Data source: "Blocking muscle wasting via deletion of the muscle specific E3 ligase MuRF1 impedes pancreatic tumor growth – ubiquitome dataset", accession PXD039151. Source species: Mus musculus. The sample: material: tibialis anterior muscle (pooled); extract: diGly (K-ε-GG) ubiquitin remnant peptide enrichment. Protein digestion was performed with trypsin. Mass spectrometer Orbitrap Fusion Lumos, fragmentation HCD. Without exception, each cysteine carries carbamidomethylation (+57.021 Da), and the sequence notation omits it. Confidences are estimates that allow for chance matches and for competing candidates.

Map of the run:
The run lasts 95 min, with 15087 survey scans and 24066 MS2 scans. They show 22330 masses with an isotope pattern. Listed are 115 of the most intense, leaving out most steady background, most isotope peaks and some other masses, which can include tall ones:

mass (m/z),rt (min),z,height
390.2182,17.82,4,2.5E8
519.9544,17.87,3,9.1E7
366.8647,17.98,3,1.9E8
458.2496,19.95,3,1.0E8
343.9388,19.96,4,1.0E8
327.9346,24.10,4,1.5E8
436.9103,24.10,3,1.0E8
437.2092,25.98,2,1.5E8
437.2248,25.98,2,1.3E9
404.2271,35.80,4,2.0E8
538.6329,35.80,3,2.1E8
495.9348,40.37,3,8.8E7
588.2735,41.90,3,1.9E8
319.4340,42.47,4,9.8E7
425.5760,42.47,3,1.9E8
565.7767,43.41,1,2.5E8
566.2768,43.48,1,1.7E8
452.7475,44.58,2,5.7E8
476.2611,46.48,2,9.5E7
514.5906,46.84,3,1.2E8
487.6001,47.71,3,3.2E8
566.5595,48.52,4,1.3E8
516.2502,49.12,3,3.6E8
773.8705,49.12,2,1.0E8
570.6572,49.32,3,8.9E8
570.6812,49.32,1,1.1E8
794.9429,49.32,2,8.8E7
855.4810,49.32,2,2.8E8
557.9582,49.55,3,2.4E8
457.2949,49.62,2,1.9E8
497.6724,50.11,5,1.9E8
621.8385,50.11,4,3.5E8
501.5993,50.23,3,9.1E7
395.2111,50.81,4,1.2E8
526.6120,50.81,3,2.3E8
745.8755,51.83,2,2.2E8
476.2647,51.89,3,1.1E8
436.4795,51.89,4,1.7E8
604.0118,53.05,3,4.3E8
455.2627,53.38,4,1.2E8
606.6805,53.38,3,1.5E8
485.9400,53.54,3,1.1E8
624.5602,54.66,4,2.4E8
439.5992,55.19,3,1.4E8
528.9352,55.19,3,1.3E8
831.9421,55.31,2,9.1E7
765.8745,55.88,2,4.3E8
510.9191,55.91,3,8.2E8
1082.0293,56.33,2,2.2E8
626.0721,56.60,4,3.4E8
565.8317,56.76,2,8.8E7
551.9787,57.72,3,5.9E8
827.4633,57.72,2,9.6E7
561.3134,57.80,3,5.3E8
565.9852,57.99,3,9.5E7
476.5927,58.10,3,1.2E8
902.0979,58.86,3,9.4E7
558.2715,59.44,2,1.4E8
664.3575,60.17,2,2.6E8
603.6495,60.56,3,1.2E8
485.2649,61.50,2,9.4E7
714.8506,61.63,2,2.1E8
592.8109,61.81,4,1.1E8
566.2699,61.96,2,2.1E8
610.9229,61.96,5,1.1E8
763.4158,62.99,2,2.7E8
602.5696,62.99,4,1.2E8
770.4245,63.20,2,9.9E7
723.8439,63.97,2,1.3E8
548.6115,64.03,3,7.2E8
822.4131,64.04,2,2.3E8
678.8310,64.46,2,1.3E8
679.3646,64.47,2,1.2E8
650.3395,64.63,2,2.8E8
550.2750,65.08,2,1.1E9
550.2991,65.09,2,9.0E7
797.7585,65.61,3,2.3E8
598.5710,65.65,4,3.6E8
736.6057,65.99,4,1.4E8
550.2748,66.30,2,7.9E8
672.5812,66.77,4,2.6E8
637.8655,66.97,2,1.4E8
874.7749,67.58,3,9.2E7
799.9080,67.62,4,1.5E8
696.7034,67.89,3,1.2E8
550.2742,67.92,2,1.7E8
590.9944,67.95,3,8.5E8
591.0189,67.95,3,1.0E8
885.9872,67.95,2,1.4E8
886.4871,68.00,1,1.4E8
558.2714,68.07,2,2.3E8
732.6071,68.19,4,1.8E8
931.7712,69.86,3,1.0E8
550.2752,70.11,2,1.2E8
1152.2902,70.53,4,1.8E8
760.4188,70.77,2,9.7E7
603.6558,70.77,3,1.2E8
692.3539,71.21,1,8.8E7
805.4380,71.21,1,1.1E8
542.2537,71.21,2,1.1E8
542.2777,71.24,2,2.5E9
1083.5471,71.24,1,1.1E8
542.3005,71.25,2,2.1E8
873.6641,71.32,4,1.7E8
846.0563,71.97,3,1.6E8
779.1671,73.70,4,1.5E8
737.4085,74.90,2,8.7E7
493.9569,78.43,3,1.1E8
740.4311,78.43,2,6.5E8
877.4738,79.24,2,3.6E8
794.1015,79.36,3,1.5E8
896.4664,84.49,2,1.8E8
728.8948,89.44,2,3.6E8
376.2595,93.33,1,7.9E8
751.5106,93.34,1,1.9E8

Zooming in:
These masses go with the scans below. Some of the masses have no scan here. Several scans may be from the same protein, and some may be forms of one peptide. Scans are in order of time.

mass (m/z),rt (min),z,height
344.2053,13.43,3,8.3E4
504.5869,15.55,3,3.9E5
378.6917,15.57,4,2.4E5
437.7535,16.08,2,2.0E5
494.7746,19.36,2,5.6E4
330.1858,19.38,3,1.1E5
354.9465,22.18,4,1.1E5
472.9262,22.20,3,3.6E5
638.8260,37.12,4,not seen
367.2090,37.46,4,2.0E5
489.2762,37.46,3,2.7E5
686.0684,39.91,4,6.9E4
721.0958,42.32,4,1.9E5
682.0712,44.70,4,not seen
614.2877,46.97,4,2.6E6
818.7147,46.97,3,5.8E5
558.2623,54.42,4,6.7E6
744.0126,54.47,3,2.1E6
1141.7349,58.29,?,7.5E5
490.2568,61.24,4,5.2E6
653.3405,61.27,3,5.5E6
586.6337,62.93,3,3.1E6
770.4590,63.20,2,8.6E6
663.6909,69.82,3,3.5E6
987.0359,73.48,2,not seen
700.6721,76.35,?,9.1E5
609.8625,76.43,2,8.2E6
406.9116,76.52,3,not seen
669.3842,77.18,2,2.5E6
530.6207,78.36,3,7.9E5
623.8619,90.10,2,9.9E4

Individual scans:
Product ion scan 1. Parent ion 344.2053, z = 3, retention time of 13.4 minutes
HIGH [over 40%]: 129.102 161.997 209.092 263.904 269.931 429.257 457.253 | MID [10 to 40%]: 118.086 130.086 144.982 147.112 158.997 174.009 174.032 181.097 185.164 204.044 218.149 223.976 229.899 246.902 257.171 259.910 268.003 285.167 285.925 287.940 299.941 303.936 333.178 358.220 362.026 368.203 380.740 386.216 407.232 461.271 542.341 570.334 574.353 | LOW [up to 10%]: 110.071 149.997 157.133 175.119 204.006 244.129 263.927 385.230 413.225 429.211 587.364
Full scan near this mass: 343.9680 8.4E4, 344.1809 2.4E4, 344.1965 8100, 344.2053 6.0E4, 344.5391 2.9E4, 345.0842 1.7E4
Peak annotations: y1-H2O (129.102), y1-NH3 (130.086), y1 (147.112), y2 (218.149), internal-ATA (244.129), a3 (257.171), b3 (285.167), y3 (333.178), a4 (358.220), b4-H2O (368.203), b4 (386.216), b8++ (407.232), a5 (429.257), b5 (457.253), y4 (461.271), a6 (542.341), b6 (570.334), y5 (574.353)
Suggested sequence: RGATAIKDAK 99%
From: Phosphoglycerate mutase 2 (Pgam2, O70250)

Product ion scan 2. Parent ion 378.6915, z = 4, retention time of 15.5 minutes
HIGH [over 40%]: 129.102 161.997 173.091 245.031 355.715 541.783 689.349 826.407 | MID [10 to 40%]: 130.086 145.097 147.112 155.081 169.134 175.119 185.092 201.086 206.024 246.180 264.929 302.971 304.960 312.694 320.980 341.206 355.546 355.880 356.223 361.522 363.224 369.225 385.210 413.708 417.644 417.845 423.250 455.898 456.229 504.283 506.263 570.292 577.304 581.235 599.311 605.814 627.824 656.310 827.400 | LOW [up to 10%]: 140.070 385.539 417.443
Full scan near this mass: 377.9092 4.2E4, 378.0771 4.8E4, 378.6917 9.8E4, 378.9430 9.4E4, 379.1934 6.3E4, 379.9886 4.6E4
Peak annotations: y1-H2O (129.102), y1-NH3 (130.086), y1 (147.112), a2 (173.091), b2 (201.086), y2 (246.180), y7++ (413.708), y9++ (570.292), y10++ (605.814), y6 (689.349), y7 (826.407)
Suggested sequence: AETAAK[+114.0429]HGEEQVK 99%
From: Phosphoglycerate mutase 2 (Pgam2, O70250)

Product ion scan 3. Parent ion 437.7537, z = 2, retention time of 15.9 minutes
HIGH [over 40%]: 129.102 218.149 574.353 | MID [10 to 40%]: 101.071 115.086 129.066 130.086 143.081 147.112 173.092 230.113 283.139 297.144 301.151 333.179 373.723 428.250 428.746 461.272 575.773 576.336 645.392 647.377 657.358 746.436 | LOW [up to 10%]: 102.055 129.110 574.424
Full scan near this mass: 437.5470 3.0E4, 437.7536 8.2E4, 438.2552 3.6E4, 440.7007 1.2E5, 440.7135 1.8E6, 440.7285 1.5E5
Against scan 1, the neutral mass is about 156.10 Da lighter. The peaks in common include scan 1's y1, y2, y3, y4 and y5. Shifted by that mass: that scan's b3 to 129.066 (b2 here), b4 to 230.113 (b3 here), b5 to 301.151 (b4 here).
Peak annotations: a2 (101.071), b2 (129.066), y1-H2O (129.102), y1-NH3 (130.086), y1 (147.112), internal-AT (173.092), y2 (218.149), b3 (230.113), b4-H2O (283.139), b4 (301.151), y3 (333.179), y7++ (373.723), internal-AIKD (428.250), precursor-H2O++ (428.746), y4 (461.272), y5 (574.353), y6 (645.392), b7 (657.358), y7 (746.436)
Suggested sequence: GATAIKDAK 99%
From: Phosphoglycerate mutase 2 (Pgam2, O70250)

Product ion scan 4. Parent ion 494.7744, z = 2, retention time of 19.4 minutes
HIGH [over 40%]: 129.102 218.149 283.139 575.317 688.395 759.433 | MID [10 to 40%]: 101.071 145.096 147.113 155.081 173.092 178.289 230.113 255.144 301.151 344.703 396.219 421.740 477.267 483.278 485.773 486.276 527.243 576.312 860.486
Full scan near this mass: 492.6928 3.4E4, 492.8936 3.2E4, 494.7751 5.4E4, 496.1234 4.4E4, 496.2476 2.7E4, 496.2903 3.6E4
Relative to scan 3, the neutral mass is about 114.04 Da heavier. Recurring here: scan 3's b3, b4, y1 and y2. Moved by the same mass: that scan's y4 to 575.317, y5 to 688.395, y6 to 759.433, y7 to 860.486.
Peak annotations: a2 (101.071), y1-H2O (129.102), internal-AT-CO (145.096), y1 (147.113), internal-AT-H2O (155.081), internal-AT (173.092), y2 (218.149), b3 (230.113), b4-H2O (283.139), b4 (301.151), y5++ (344.703), b5-H2O (396.219), y7-H2O++ (421.740), precursor-H2O++ (485.773), precursor-H2O++ M+1 (486.276), y4 (575.317), y5 (688.395), y6 (759.433), y7 (860.486)
Suggested sequence: GATAIK[+114.0429]DAK 99%
From: Phosphoglycerate mutase 2 (Pgam2, O70250)

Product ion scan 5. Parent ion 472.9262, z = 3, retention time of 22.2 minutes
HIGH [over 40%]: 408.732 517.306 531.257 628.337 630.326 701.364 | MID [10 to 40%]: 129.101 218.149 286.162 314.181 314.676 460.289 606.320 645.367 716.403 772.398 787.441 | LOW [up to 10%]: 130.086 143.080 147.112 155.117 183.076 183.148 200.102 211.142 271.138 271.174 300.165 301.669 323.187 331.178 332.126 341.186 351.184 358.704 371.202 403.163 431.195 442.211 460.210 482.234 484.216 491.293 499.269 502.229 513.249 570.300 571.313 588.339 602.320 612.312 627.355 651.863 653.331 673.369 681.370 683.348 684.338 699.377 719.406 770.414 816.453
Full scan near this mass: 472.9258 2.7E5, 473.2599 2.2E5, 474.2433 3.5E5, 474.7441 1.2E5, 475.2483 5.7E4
Peak annotations: y1-H2O (129.101), y1-NH3 (130.086), internal-AA (143.080), y1 (147.112), internal-AQ (200.102), y2 (218.149), internal-AAQ (271.138), internal-GK[+114.0429] (300.165), internal-K[+114.0429]A (314.181), y5-NH3++ (314.676), y5++ (323.187), b3 (331.178), internal-AME (332.126), b7++ (351.184), y6++ (358.704), internal-GK[+114.0429]A (371.202), internal-AMEA (403.163), internal-MEAV (431.195), b4-H2O (442.211), y3 (460.289), b5-H2O (513.249), y4 (517.306), b5 (531.257), b6-H2O (612.312), y5-NH3 (628.337), b6 (630.326), y5 (645.367), a7 (673.369), b7-H2O (683.348), b7-NH3 (684.338), y6-NH3 (699.377), b7 (701.364), y6 (716.403), y7-NH3 (770.414), b8 (772.398), y7 (787.441)
Suggested sequence: KAMEAVAAQGK[+114.0429]AK 99%
From: Phosphoglycerate mutase 2 (Pgam2, O70250)

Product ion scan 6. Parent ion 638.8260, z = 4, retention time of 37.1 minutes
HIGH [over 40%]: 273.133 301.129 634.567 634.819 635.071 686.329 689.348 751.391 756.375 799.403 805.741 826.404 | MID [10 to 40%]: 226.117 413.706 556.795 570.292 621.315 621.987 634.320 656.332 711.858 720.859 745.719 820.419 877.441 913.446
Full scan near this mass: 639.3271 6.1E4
Against scan 2, the neutral mass is about 1040.54 Da heavier. The peaks in common include scan 2's y6, y7, y7++ and y9++.
Peak annotations: a2 (273.133), b2 (301.129), y7++ (413.706), b11++ (556.795), y9++ (570.292), b12++ (621.315), b17+++ (621.987), precursor-H2O++++ (634.320), precursor-NH3++++ (634.567), precursor-NH3++++ M+1 (634.819), precursor-NH3++++ M+2 (635.071), y11++ (656.332), b7 (686.329), y6 (689.348), y12-H2O++ (711.858), y12++ (720.859), y21+++ (751.391), y13++ (756.375), b8 (799.403), y22+++ (805.741), y14++ (820.419), y7 (826.404), y15++ (877.441), b9 (913.446)
Suggested sequence: HYGGLTGLNKAETAAK[+114.0429]HGEEQVK 99%
From: Phosphoglycerate mutase 2 (Pgam2, O70250)

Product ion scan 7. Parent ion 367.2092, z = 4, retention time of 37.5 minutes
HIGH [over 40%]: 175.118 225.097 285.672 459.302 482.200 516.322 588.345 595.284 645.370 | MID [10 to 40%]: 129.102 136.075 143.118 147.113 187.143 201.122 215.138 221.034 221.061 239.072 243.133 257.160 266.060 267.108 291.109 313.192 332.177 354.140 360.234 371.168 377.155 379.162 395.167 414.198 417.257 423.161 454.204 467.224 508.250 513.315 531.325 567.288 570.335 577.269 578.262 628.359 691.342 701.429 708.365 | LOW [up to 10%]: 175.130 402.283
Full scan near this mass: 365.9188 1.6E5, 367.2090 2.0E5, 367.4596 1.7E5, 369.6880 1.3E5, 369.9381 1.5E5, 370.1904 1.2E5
Peak annotations: y1 (175.118), b2 (201.122), internal-SHE (354.140), internal-HEQ-H2O (377.155), internal-HEQ (395.167), y2 (417.257), b4 (467.224), internal-SHEQ (482.200), internal-HEQL (508.250), y3 (516.322), a5 (567.288), b5-H2O (577.269), b5-NH3 (578.262), b5 (595.284), y4 (645.370), b6-NH3 (691.342), b6 (708.365)
Suggested sequence: LSHEQLLEVK[+114.0429]R 99%
From: Hexokinase-2 (Hk2, O08528)

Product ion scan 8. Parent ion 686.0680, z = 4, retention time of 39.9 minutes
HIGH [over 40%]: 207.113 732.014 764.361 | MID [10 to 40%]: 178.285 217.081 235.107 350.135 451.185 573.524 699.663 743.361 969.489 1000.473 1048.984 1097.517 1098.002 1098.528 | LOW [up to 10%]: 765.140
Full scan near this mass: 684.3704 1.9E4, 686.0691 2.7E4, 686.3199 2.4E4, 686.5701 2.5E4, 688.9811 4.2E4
Peak annotations: a2 (207.113), internal-DT (217.081), b2 (235.107), b3 (350.135), b4 (451.185), y17+++ (699.663), y18+++ (732.014), y19+++ (764.361), y8 (969.489), y16++ (1000.473), y17++ (1048.984), y18++ (1097.517)
Suggested sequence: SFDTPPPPM[+15.9949]DEKHNYYTSISKDR 90%
From: Phosphoglycerate mutase 2 (Pgam2, O70250)

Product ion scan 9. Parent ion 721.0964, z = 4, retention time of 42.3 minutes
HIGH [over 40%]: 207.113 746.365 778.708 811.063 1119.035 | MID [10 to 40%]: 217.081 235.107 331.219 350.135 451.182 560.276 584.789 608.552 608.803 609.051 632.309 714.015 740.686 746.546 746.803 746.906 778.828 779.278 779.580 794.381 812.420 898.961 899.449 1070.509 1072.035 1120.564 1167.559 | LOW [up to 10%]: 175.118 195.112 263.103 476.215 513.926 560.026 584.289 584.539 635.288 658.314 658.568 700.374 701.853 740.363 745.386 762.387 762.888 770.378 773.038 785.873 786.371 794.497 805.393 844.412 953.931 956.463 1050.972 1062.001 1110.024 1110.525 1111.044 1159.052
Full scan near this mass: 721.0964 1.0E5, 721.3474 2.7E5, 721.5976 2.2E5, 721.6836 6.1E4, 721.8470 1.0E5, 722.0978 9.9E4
Against scan 8, the neutral mass is about 140.11 Da heavier. Recurring here: scan 8's b2, b3 and b4. Moved by the same mass, divided by the ion's charge: scan 8's y16++ to 1070.509 (y17++ here), y17++ to 1119.035 (y18++ here), y17+++ to 746.365 (y18+++ here), y18++ to 1167.559 (y19++ here), y18+++ to 778.708 (y19+++ here).
Peak annotations: y1 (175.118), internal-PP (195.112), a2 (207.113), internal-DT (217.081), b2 (235.107), internal-FD (263.103), y2 (331.219), b3 (350.135), b4 (451.182), y12+++ (513.926), internal-PPPPMD (635.288), y11++ (701.853), y17+++ (714.015), y18+++ (746.365), y12++ (770.378), y19+++ (778.708), y20+++ (811.063), y14++ (898.961), y15++ (956.463), y17-NH3++ (1062.001), y17++ (1070.509), y18-H2O++ (1110.024), y18-NH3++ (1110.525), y18++ (1119.035), y19-NH3++ (1159.052), y19++ (1167.559)
Suggested sequence: SFDTPPPPMDEKHNYYTSISKDRR 99%
From: Phosphoglycerate mutase 2 (Pgam2, O70250)

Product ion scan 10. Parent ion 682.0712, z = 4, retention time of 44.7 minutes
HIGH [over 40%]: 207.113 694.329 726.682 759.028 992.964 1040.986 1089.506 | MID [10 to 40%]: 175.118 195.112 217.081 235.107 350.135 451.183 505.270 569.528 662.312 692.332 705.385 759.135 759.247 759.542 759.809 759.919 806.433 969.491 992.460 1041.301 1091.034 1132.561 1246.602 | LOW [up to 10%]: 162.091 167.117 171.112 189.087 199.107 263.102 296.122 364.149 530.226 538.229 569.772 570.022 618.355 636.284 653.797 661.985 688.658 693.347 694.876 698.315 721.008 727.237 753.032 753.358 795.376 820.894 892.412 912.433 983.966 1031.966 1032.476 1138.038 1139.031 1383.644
Against scan 8, the neutral mass is about 15.99 Da lighter. Shared peaks include that scan's b2, b3, b4 and y8. Shifted by that mass, divided by the ion's charge: that scan's y16++ to 992.460, y17++ to 1040.986, y17+++ to 694.329, y18++ to 1089.506, y18+++ to 726.682.
Peak annotations: internal-PP-CO (167.117), internal-TP-CO (171.112), y1 (175.118), internal-TS (189.087), internal-PP (195.112), internal-TP (199.107), a2 (207.113), internal-DT (217.081), b2 (235.107), internal-FD (263.102), b3 (350.135), internal-FDT (364.149), b4 (451.183), y4 (505.270), b5-H2O (530.226), internal-PPPMD (538.229), y5 (618.355), y16+++ (661.985), y11++ (692.332), y17+++ (694.329), internal-PPMDEK (698.315), y6 (705.385), y18+++ (726.682), y19+++ (759.028), y7 (806.433), y13++ (820.894), y8 (969.491), y16++ (992.460), y16++ M+1 (992.964), y17-NH3++ (1032.476), y17++ (1040.986), y18++ (1089.506), y9 (1132.561), y19++ (1138.038), y10 (1246.602), y11 (1383.644)
Suggested sequence: SFDTPPPPMDEKHNYYTSISKDR 99%
From: Phosphoglycerate mutase 2 (Pgam2, O70250)

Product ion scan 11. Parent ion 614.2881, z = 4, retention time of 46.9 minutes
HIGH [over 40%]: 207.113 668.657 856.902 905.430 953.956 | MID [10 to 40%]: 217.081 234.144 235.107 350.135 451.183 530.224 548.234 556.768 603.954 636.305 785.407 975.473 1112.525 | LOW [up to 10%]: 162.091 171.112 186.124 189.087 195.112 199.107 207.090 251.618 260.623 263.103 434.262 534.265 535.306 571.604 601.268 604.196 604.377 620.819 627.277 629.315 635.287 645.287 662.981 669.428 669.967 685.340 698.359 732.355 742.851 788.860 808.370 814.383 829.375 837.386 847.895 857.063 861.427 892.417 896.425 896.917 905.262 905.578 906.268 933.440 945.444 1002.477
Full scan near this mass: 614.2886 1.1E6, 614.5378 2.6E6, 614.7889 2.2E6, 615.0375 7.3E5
Compared with scan 10, the neutral mass is about 271.13 Da lighter. Recurring here: that scan's b2, b3 and b4. Shifted by that mass: that scan's y4 to 234.144 (y2 here), y6 to 434.262 (y4 here), y7 to 535.306 (y5 here), y8 to 698.359 (y6 here), y9 to 861.427 (y7 here).
Peak annotations: internal-TP-CO (171.112), internal-TS (189.087), internal-PP (195.112), internal-TP (199.107), a2 (207.113), internal-DT (217.081), y2 (234.144), b2 (235.107), internal-FD (263.103), b3 (350.135), y4 (434.262), b4 (451.183), b5-H2O (530.224), y5 (535.306), b5 (548.234), y9++ (556.768), y14+++ (571.604), internal-PMDEK (601.268), y15+++ (603.954), y10++ (620.819), b6-H2O (627.277), internal-PPPPMD (635.287), y16+++ (636.305), b6 (645.287), y17+++ (668.657), y11++ (685.340), y6 (698.359), y12++ (742.851), y13++ (808.370), y14-H2O++ (847.895), y14++ (856.902), y7 (861.427), y15-H2O++ (896.425), y15-NH3++ (896.917), y15++ (905.430), y16-NH3++ (945.444), y16++ (953.956), y8 (975.473), y17++ (1002.477), y9 (1112.525)
Suggested sequence: SFDTPPPPMDEKHNYYTSISK 99%
From: Phosphoglycerate mutase 2 (Pgam2, O70250)

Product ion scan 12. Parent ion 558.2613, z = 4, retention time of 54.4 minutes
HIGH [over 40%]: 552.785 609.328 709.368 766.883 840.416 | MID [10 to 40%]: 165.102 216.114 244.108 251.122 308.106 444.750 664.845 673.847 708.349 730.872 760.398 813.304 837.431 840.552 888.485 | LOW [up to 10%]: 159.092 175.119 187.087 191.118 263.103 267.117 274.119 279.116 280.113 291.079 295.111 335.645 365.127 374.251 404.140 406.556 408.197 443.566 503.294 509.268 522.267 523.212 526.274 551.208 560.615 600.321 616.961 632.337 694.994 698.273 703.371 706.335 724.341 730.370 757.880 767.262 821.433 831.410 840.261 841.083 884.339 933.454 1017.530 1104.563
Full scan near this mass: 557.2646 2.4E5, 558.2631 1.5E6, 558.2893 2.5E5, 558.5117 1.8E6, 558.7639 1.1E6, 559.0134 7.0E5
Peak annotations: imm. W (159.092), y1 (175.119), internal-GW-CO (216.114), internal-GW (244.108), internal-FD (263.103), a2 (280.113), b2 (308.106), b3 (365.127), y3 (374.251), internal-CGW (404.140), y11+++ (406.556), y8++ (444.750), y4 (503.294), y9++ (509.268), a4 (523.212), b4 (551.208), y10++ (552.785), y15+++ (560.615), y11-H2O++ (600.321), y11++ (609.328), y5 (632.337), y12-H2O++ (664.845), y12++ (673.847), y18+++ (694.994), b5 (698.273), y6 (703.371), y13++ (709.368), y14-H2O++ (757.880), y7 (760.398), y14++ (766.883), b6 (813.304), y15-H2O++ (831.410), y15++ (840.416), b7 (884.339), y8 (888.485), y16++ (933.454), y9 (1017.530), y10 (1104.563)
Suggested sequence: FCGWFDAELSEKGAEEAKR 99%
From: Phosphoglycerate mutase 2 (Pgam2, O70250)

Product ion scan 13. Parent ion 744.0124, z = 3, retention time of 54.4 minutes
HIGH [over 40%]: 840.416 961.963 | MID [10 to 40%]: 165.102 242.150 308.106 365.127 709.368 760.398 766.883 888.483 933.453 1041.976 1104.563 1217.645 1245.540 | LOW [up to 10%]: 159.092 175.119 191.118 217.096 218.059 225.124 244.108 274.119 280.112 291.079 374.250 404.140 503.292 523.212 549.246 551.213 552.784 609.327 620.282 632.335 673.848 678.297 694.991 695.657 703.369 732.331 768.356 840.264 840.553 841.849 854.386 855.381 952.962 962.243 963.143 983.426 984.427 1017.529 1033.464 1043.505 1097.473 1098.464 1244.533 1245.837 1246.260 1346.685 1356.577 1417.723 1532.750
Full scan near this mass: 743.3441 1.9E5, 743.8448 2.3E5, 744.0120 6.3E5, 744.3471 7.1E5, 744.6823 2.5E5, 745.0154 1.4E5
The same neutral mass as scan 12, in a different charge state and at about the same time. The peaks in common include scan 12's y10++, y11++, y12++, y13++, y14++, y15++, y16++ and y18+++.
Peak annotations: imm. W (159.092), y1 (175.119), internal-CG (218.059), internal-GW (244.108), a2 (280.112), b2 (308.106), b3 (365.127), y3 (374.250), internal-CGW (404.140), y4 (503.292), y10++ (552.784), y11++ (609.327), y5 (632.335), y12++ (673.848), y18+++ (694.991), y6 (703.369), y13++ (709.368), y7 (760.398), y14++ (766.883), y15++ (840.416), y8 (888.483), y16++ (933.453), y17-H2O++ (952.962), y17++ (961.963), y9 (1017.529), y18-NH3++ (1033.464), y18++ (1041.976), y10 (1104.563), y11 (1217.645), y12 (1346.685), y13 (1417.723), y14 (1532.750)
Suggested sequence: FCGWFDAELSEKGAEEAKR 99%
From: Phosphoglycerate mutase 2 (Pgam2, O70250)

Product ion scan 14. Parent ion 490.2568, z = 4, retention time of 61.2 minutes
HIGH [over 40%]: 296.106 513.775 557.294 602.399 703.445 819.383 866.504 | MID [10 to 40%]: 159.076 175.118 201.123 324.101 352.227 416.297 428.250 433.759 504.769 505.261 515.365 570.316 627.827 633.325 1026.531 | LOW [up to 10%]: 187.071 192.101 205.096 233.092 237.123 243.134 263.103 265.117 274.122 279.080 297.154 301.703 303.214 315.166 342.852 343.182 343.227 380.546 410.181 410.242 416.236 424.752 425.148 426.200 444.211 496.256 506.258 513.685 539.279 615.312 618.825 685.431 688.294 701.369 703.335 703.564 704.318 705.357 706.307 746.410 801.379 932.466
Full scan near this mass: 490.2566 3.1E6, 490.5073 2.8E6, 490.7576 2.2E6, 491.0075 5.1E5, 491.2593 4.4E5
Peak annotations: a2 (159.076), y1 (175.118), b2 (187.071), internal-YT-CO (237.123), internal-IE (243.134), internal-FD (263.103), internal-YT (265.117), internal-IC (274.122), internal-CY-CO (296.106), b3-H2O (297.154), y5++ (301.703), y2 (303.214), b3 (315.166), internal-CY (324.101), y8+++ (342.852), y6-H2O++ (343.227), y6++ (352.227), y9+++ (380.546), b4-H2O (410.242), y3 (416.297), y7-H2O++ (424.752), internal-CYT (425.148), b4 (428.250), y7++ (433.759), y8-H2O++ (504.769), y8-NH3++ (505.261), y8++ (513.775), y4 (515.365), b5-H2O (539.279), b5 (557.294), y9++ (570.316), y5 (602.399), y10-H2O++ (618.825), y10++ (627.827), y6-H2O (685.431), y11++ (701.369), y6 (703.445), b7-H2O (801.379), b7 (819.383), y7 (866.504), b8 (932.466), y8 (1026.531)
Suggested sequence: DAKIEFDICYTSVLKR 99%
From: Phosphoglycerate mutase 2 (Pgam2, O70250)

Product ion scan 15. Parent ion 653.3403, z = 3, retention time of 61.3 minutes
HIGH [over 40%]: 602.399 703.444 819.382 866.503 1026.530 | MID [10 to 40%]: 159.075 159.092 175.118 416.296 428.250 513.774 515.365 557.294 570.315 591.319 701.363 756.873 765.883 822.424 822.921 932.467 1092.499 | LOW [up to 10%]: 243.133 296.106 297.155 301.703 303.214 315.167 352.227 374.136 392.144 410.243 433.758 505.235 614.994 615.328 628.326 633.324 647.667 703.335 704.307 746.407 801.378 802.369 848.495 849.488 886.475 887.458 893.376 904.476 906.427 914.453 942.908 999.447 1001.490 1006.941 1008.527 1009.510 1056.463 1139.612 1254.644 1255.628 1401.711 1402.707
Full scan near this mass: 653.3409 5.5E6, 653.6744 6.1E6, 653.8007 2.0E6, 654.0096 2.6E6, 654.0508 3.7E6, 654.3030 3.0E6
Same neutral mass as scan 14, at another charge and at about the same time. The peaks in common include that scan's y6, y6++, y7, y7++, y8, y8++, y9++ and y11++.
Peak annotations: a2 (159.075), y1 (175.118), internal-IE (243.133), b3-H2O (297.155), y5++ (301.703), y2 (303.214), b3 (315.167), y6++ (352.227), internal-EFD-H2O (374.136), internal-EFD (392.144), b4-H2O (410.243), y3 (416.296), b4 (428.250), y7++ (433.758), y8++ (513.774), y4 (515.365), b5 (557.294), y9++ (570.315), y14+++ (591.319), y5 (602.399), y15+++ (614.994), y15+++ M+1 (615.328), precursor-NH3+++ (647.667), y11++ (701.363), y6 (703.444), y12-H2O++ (756.873), y12++ (765.883), b7-H2O (801.378), b7-NH3 (802.369), b7 (819.382), y13++ (822.424), y13++ M+1 (822.921), y7-H2O (848.495), y7-NH3 (849.488), y7 (866.503), y14++ (886.475), a8 (904.476), b8-H2O (914.453), b8 (932.467), y8-H2O (1008.527), y8-NH3 (1009.510), y8 (1026.530), b9 (1092.499), y9 (1139.612), y10 (1254.644), y11 (1401.711), y11 M+1 (1402.707)
Suggested sequence: DAKIEFDICYTSVLKR 99%
From: Phosphoglycerate mutase 2 (Pgam2, O70250)

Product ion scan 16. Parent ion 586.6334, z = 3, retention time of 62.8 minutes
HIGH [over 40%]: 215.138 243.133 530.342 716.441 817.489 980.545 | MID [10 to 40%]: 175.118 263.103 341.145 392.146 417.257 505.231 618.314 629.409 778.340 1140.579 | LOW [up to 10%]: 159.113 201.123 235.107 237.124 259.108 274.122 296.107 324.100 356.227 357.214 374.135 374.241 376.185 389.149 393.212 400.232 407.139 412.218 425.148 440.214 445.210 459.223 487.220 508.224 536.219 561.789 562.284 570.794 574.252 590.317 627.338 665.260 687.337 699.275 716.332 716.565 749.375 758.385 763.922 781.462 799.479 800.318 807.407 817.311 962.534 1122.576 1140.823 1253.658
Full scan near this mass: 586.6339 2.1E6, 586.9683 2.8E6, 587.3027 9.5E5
Peak annotations: y1 (175.118), a2 (215.138), internal-FD-CO (235.107), b2 (243.133), internal-FD (263.103), internal-IC (274.122), internal-CY-CO (296.107), internal-CY (324.100), internal-LK[+114.0429] (356.227), internal-EFD-H2O (374.135), internal-FDI (376.185), internal-DIC (389.149), internal-EFD (392.146), y2-NH3 (400.232), internal-CYT-H2O (407.139), y2 (417.257), internal-CYT (425.148), b4-H2O (487.220), b4 (505.231), y3 (530.342), internal-FDIC (536.219), y8-H2O++ (561.789), y8-NH3++ (562.284), y8++ (570.794), a5 (590.317), b5 (618.314), y9++ (627.338), y4 (629.409), y5 (716.441), y11-H2O++ (749.375), y11++ (758.385), b6 (778.340), y6-H2O (799.479), y6 (817.489), y7-H2O (962.534), y7 (980.545), y8-H2O (1122.576), y8 (1140.579), y9 (1253.658)
Suggested sequence: IEFDICYTSVLK[+114.0429]R 99%
From: Phosphoglycerate mutase 2 (Pgam2, O70250)

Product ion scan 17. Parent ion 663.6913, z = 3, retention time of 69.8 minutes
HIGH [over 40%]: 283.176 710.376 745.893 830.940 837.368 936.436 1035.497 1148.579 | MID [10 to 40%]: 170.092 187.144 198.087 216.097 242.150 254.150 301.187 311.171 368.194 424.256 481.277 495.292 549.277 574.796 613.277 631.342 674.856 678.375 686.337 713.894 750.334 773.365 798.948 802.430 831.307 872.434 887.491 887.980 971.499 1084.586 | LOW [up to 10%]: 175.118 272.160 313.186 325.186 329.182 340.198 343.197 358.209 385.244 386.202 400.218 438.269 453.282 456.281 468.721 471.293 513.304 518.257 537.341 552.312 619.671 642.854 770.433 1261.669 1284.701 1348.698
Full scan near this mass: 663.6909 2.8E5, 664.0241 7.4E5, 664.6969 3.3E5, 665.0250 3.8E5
Peak annotations: y1 (175.118), b3-H2O (198.087), b3 (216.097), internal-GLA (242.150), internal-GTL-H2O (254.150), internal-GTL (272.160), a4 (301.187), b4-H2O (311.171), internal-GLAA (313.186), b4 (329.182), internal-LAAS (343.197), a5 (358.209), b5-H2O (368.194), internal-TLGL (385.244), b5 (386.202), y8++ (468.721), b6-H2O (481.277), y9++ (518.257), y5-CH4SO (549.277), b7-H2O (552.312), y10++ (574.796), y5 (613.277), y11++ (631.342), y12-CH4SO++ (642.854), y12++ (674.856), y13-CH4SO++ (678.375), y6-CH4SO (686.337), y13++ (710.376), y14-CH4SO++ (713.894), y14++ (745.893), y6 (750.334), y15-CH4SO++ (770.433), y7-CH4SO (773.365), y16-CH4SO++ (798.948), y15++ (802.430), y16++ (830.940), y7 (837.368), y8-CH4SO (872.434), y17++ (887.491), y8 (936.436), y9-CH4SO (971.499), y9 (1035.497), y10-CH4SO (1084.586), y10 (1148.579), y11 (1261.669), y12-CH4SO (1284.701), y12 (1348.698)
Suggested sequence: GGTLGLAASILVVSHGAYM[+15.9949]R 99%
From: Fructose-2,6-bisphosphatase TIGAR (Tigar, Q8BZA9)

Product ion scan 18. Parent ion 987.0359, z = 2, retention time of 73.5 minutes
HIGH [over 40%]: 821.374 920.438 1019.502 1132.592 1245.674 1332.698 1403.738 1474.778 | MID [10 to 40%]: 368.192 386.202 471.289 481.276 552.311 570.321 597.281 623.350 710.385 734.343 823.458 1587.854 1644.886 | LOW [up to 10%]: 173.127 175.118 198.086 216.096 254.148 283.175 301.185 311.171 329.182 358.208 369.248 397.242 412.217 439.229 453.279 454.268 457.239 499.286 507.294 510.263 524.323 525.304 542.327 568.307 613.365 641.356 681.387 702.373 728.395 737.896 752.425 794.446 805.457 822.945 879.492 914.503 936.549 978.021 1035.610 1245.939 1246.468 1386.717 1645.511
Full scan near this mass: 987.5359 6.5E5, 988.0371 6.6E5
Compared with scan 17, the neutral mass is about 15.99 Da lighter. Shared peaks include that scan's b3, b4, b5 and y1. Moved by the same mass: that scan's y5 to 597.281, y6 to 734.343, y7 to 821.374, y8 to 920.438, y9 to 1019.502.
Peak annotations: y1 (175.118), b3-H2O (198.086), b3 (216.096), a4 (301.185), b4-H2O (311.171), b4 (329.182), a5 (358.208), b5-H2O (368.192), b5 (386.202), a6 (471.289), b6-H2O (481.276), b6 (499.286), a7 (542.327), b7-H2O (552.311), b7 (570.321), y5 (597.281), a8 (613.365), y11++ (623.350), b8 (641.356), y13++ (702.373), b9-H2O (710.385), b9 (728.395), y6 (734.343), y14++ (737.896), y15++ (794.446), y7 (821.374), y16++ (822.945), b10-H2O (823.458), y17++ (879.492), y8 (920.438), b11-H2O (936.549), precursor-H2O++ (978.021), y9 (1019.502), b12-H2O (1035.610), y10 (1132.592), y11 (1245.674), y12 (1332.698), y13-NH3 (1386.717), y13 (1403.738), y14 (1474.778), y15 (1587.854), y16 (1644.886)
Suggested sequence: GGTLGLAASILVVSHGAYMR 99%
From: Fructose-2,6-bisphosphatase TIGAR (Tigar, Q8BZA9)

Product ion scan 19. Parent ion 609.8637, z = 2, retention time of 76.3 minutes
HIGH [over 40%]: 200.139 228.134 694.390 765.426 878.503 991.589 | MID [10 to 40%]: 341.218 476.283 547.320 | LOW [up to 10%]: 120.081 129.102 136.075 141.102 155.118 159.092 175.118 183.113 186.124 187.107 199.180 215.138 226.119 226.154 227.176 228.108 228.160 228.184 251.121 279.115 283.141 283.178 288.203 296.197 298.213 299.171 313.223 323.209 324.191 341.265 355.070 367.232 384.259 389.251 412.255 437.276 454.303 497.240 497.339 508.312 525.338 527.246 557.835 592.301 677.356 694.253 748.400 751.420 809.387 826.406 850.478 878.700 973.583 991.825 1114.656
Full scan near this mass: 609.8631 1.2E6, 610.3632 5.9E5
Peak annotations: imm. F (120.081), y1 (175.118), internal-II-CO (199.180), a2 (200.139), internal-TL (215.138), internal-II (227.176), b2 (228.134), y2 (288.203), internal-ILA (298.213), a3 (313.223), b3-H2O (323.209), b3-NH3 (324.191), b3 (341.218), y3 (389.251), b4-NH3 (437.276), b4 (454.303), y4 (476.283), b5-NH3 (508.312), b5 (525.338), y5 (547.320), y6-NH3 (677.356), y6 (694.390), y7-NH3 (748.400), y7 (765.426), y8 (878.503), y9-H2O (973.583), y9 (991.589)
Suggested sequence: NIILAFASTLR 99%
From: Glycogen debranching enzyme (Agl, F8VPN4)

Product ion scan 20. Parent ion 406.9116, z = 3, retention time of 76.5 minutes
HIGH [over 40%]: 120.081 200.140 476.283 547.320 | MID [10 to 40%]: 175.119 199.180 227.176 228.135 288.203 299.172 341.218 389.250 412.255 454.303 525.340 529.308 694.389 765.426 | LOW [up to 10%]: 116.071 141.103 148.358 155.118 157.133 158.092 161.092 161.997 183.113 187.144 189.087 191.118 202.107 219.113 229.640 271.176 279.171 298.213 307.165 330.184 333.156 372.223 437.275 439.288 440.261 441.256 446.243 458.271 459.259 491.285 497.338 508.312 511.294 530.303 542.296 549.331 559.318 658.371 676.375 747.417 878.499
Same neutral mass as scan 19, in a different charge state and at about the same time. Recurring here: scan 19's b5, y1, y2, y3, y4, y5, y6 and y7.
Peak annotations: imm. F (120.081), y1-NH3 (158.092), internal-ST-CO (161.092), y1 (175.119), internal-ST (189.087), internal-AF-CO (191.118), internal-II-CO (199.180), a2 (200.140), internal-AF (219.113), internal-II (227.176), b2 (228.135), y4-H2O++ (229.640), y2-NH3 (271.176), y2 (288.203), internal-ILA (298.213), b3 (341.218), y3-NH3 (372.223), y3 (389.250), b4-NH3 (437.275), b4 (454.303), y4-H2O (458.271), y4-NH3 (459.259), y4 (476.283), b5-NH3 (508.312), b5 (525.340), y5-H2O (529.308), y5 (547.320), y6-H2O (676.375), y6 (694.389), y7-H2O (747.417), y7 (765.426)
Suggested sequence: NIILAFASTLR 99%
From: Glycogen debranching enzyme (Agl, F8VPN4)

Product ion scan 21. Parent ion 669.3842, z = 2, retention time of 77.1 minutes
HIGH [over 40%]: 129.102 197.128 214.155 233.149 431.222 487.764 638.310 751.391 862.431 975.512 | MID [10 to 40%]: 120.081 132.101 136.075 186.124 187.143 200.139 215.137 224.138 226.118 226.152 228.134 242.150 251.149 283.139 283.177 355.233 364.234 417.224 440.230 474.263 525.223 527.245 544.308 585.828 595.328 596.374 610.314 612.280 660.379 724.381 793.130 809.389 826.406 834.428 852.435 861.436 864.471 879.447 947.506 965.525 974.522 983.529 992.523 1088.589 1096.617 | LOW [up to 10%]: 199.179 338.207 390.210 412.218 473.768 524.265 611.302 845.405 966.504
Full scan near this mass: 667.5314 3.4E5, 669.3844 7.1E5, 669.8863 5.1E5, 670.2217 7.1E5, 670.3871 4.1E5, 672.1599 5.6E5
Peak annotations: y1 (132.101), y2-H2O (215.137), y2 (233.149), internal-LLQ (355.233), b9-H2O++ (487.764), b5 (525.223), b10-H2O++ (544.308), b11-NH3++ (595.328), a6 (610.314), b6 (638.310), precursor-H2O++ (660.379), b7 (751.391), b8 (864.471), b9-H2O (974.522), b9-NH3 (975.512), b9 (992.523), b10-NH3 (1088.589)
Suggested sequence: GCLHGLLLQLTL 99%
From: Coagulation factor III (F3, A0A0G2JGS5)

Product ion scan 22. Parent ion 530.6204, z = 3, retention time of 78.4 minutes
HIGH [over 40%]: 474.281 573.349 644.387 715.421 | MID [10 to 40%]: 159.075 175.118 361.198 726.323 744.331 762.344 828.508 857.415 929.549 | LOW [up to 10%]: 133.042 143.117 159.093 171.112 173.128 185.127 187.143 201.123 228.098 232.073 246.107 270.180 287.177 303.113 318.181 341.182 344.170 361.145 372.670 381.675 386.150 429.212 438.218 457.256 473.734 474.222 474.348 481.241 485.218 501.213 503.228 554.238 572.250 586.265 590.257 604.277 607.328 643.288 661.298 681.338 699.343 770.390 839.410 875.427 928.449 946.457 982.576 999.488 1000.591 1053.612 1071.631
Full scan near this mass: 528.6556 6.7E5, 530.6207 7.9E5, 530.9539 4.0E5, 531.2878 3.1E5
Peak annotations: imm. C(cam) (133.042), internal-AV-CO (143.117), b2 (159.075), imm. W (159.093), internal-AV (171.112), internal-SL-CO (173.128), y1 (175.118), internal-LA (185.127), internal-SL (201.123), b3-H2O (228.098), internal-CA (232.073), b3 (246.107), y4++ (287.177), internal-CAA (303.113), b4-H2O (341.182), y2-NH3 (344.170), y2 (361.198), y3-NH3 (457.256), y3 (474.281), b5-H2O (501.213), b6-H2O (572.250), y4 (573.349), b6 (590.257), y11-H2O++ (607.328), b7-H2O (643.288), y5 (644.387), b7 (661.298), y6 (715.421), b8-H2O (744.331), b8 (762.344), y7 (828.508), b9-H2O (857.415), b9 (875.427), b10-H2O (928.449), y8 (929.549), b10 (946.457), y9-H2O (982.576), b11-H2O (999.488), y9 (1000.591), y10-H2O (1053.612), y10 (1071.631)
Suggested sequence: SASLCAATLAAVLWR 99%
From: Hexokinase-2 (Hk2, O08528)

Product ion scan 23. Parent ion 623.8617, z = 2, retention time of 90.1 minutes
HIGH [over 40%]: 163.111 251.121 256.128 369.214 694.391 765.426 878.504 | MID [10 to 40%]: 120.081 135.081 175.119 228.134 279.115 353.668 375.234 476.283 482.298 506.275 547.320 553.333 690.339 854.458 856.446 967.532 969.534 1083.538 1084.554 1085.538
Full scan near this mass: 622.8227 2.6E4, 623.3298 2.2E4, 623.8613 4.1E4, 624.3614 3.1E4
Compared with scan 20, this peptide measures about 28.00 Da heavier. Shared peaks include scan 20's y1, y4, y5, y6 and y7. Shifted by that mass: scan 20's b2 to 256.128, b3 to 369.214, b4 to 482.298, b5 to 553.333.
Peak annotations: imm. F (120.081), y1 (175.119), a2 (228.134), b2 (256.128), b3 (369.214), y4 (476.283), b4 (482.298), y5 (547.320), b5 (553.333), y6 (694.391), y7 (765.426), y8 (878.504)
Suggested sequence: [+27.9949]-NIILAFASTLR 90%
From: Glycogen debranching enzyme (Agl, F8VPN4)

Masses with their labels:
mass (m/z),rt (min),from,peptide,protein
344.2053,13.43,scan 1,RGATAIKDAK,Pgam2
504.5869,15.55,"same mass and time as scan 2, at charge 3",AETAAK[+114.0429]HGEEQVK,Pgam2
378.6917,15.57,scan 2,AETAAK[+114.0429]HGEEQVK,Pgam2
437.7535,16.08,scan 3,GATAIKDAK,Pgam2
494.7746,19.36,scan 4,GATAIK[+114.0429]DAK,Pgam2
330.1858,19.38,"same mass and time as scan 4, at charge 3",GATAIK[+114.0429]DAK,Pgam2
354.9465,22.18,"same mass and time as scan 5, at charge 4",KAMEAVAAQGK[+114.0429]AK,Pgam2
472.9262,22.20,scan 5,KAMEAVAAQGK[+114.0429]AK,Pgam2
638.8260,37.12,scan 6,HYGGLTGLNKAETAAK[+114.0429]HGEEQVK,Pgam2
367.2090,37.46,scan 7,LSHEQLLEVK[+114.0429]R,Hk2
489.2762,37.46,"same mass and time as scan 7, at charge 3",LSHEQLLEVK[+114.0429]R,Hk2
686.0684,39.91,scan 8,SFDTPPPPM[+15.9949]DEKHNYYTSISKDR,Pgam2
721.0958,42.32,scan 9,SFDTPPPPMDEKHNYYTSISKDRR,Pgam2
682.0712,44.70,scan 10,SFDTPPPPMDEKHNYYTSISKDR,Pgam2
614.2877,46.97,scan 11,SFDTPPPPMDEKHNYYTSISK,Pgam2
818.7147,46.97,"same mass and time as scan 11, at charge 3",SFDTPPPPMDEKHNYYTSISK,Pgam2
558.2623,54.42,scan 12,FCGWFDAELSEKGAEEAKR,Pgam2
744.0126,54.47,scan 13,FCGWFDAELSEKGAEEAKR,Pgam2
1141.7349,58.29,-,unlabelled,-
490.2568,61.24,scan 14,DAKIEFDICYTSVLKR,Pgam2
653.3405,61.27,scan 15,DAKIEFDICYTSVLKR,Pgam2
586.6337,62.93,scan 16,IEFDICYTSVLK[+114.0429]R,Pgam2
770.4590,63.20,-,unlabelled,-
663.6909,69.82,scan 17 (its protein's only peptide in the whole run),GGTLGLAASILVVSHGAYM[+15.9949]R,Tigar (rests on one peptide)
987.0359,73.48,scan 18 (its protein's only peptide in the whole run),GGTLGLAASILVVSHGAYMR,Tigar (rests on one peptide)
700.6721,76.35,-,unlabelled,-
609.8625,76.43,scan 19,NIILAFASTLR,Agl
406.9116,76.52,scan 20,NIILAFASTLR,Agl
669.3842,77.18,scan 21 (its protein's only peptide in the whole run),GCLHGLLLQLTL,Coagulation factor III (A0A0G2JGS5) (rests on one peptide)
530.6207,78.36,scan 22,SASLCAATLAAVLWR,Hk2
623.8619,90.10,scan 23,[+27.9949]-NIILAFASTLR,Agl

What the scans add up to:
- Scans 1, 2, 3, 4, 5, 6, 8, 9, 10, 11, 12, 13, 14, 15 and 16: 11 peptides of Phosphoglycerate mutase 2 (Pgam2, O70250). These scans cover residues 22-62, 91-113, 118-141 and 241-253 of its 253 residues.
- Scans 7 and 22: 2 peptides of Hexokinase-2 (Hk2, O08528). These scans cover residues 382-396 and 479-489 of its 917 residues.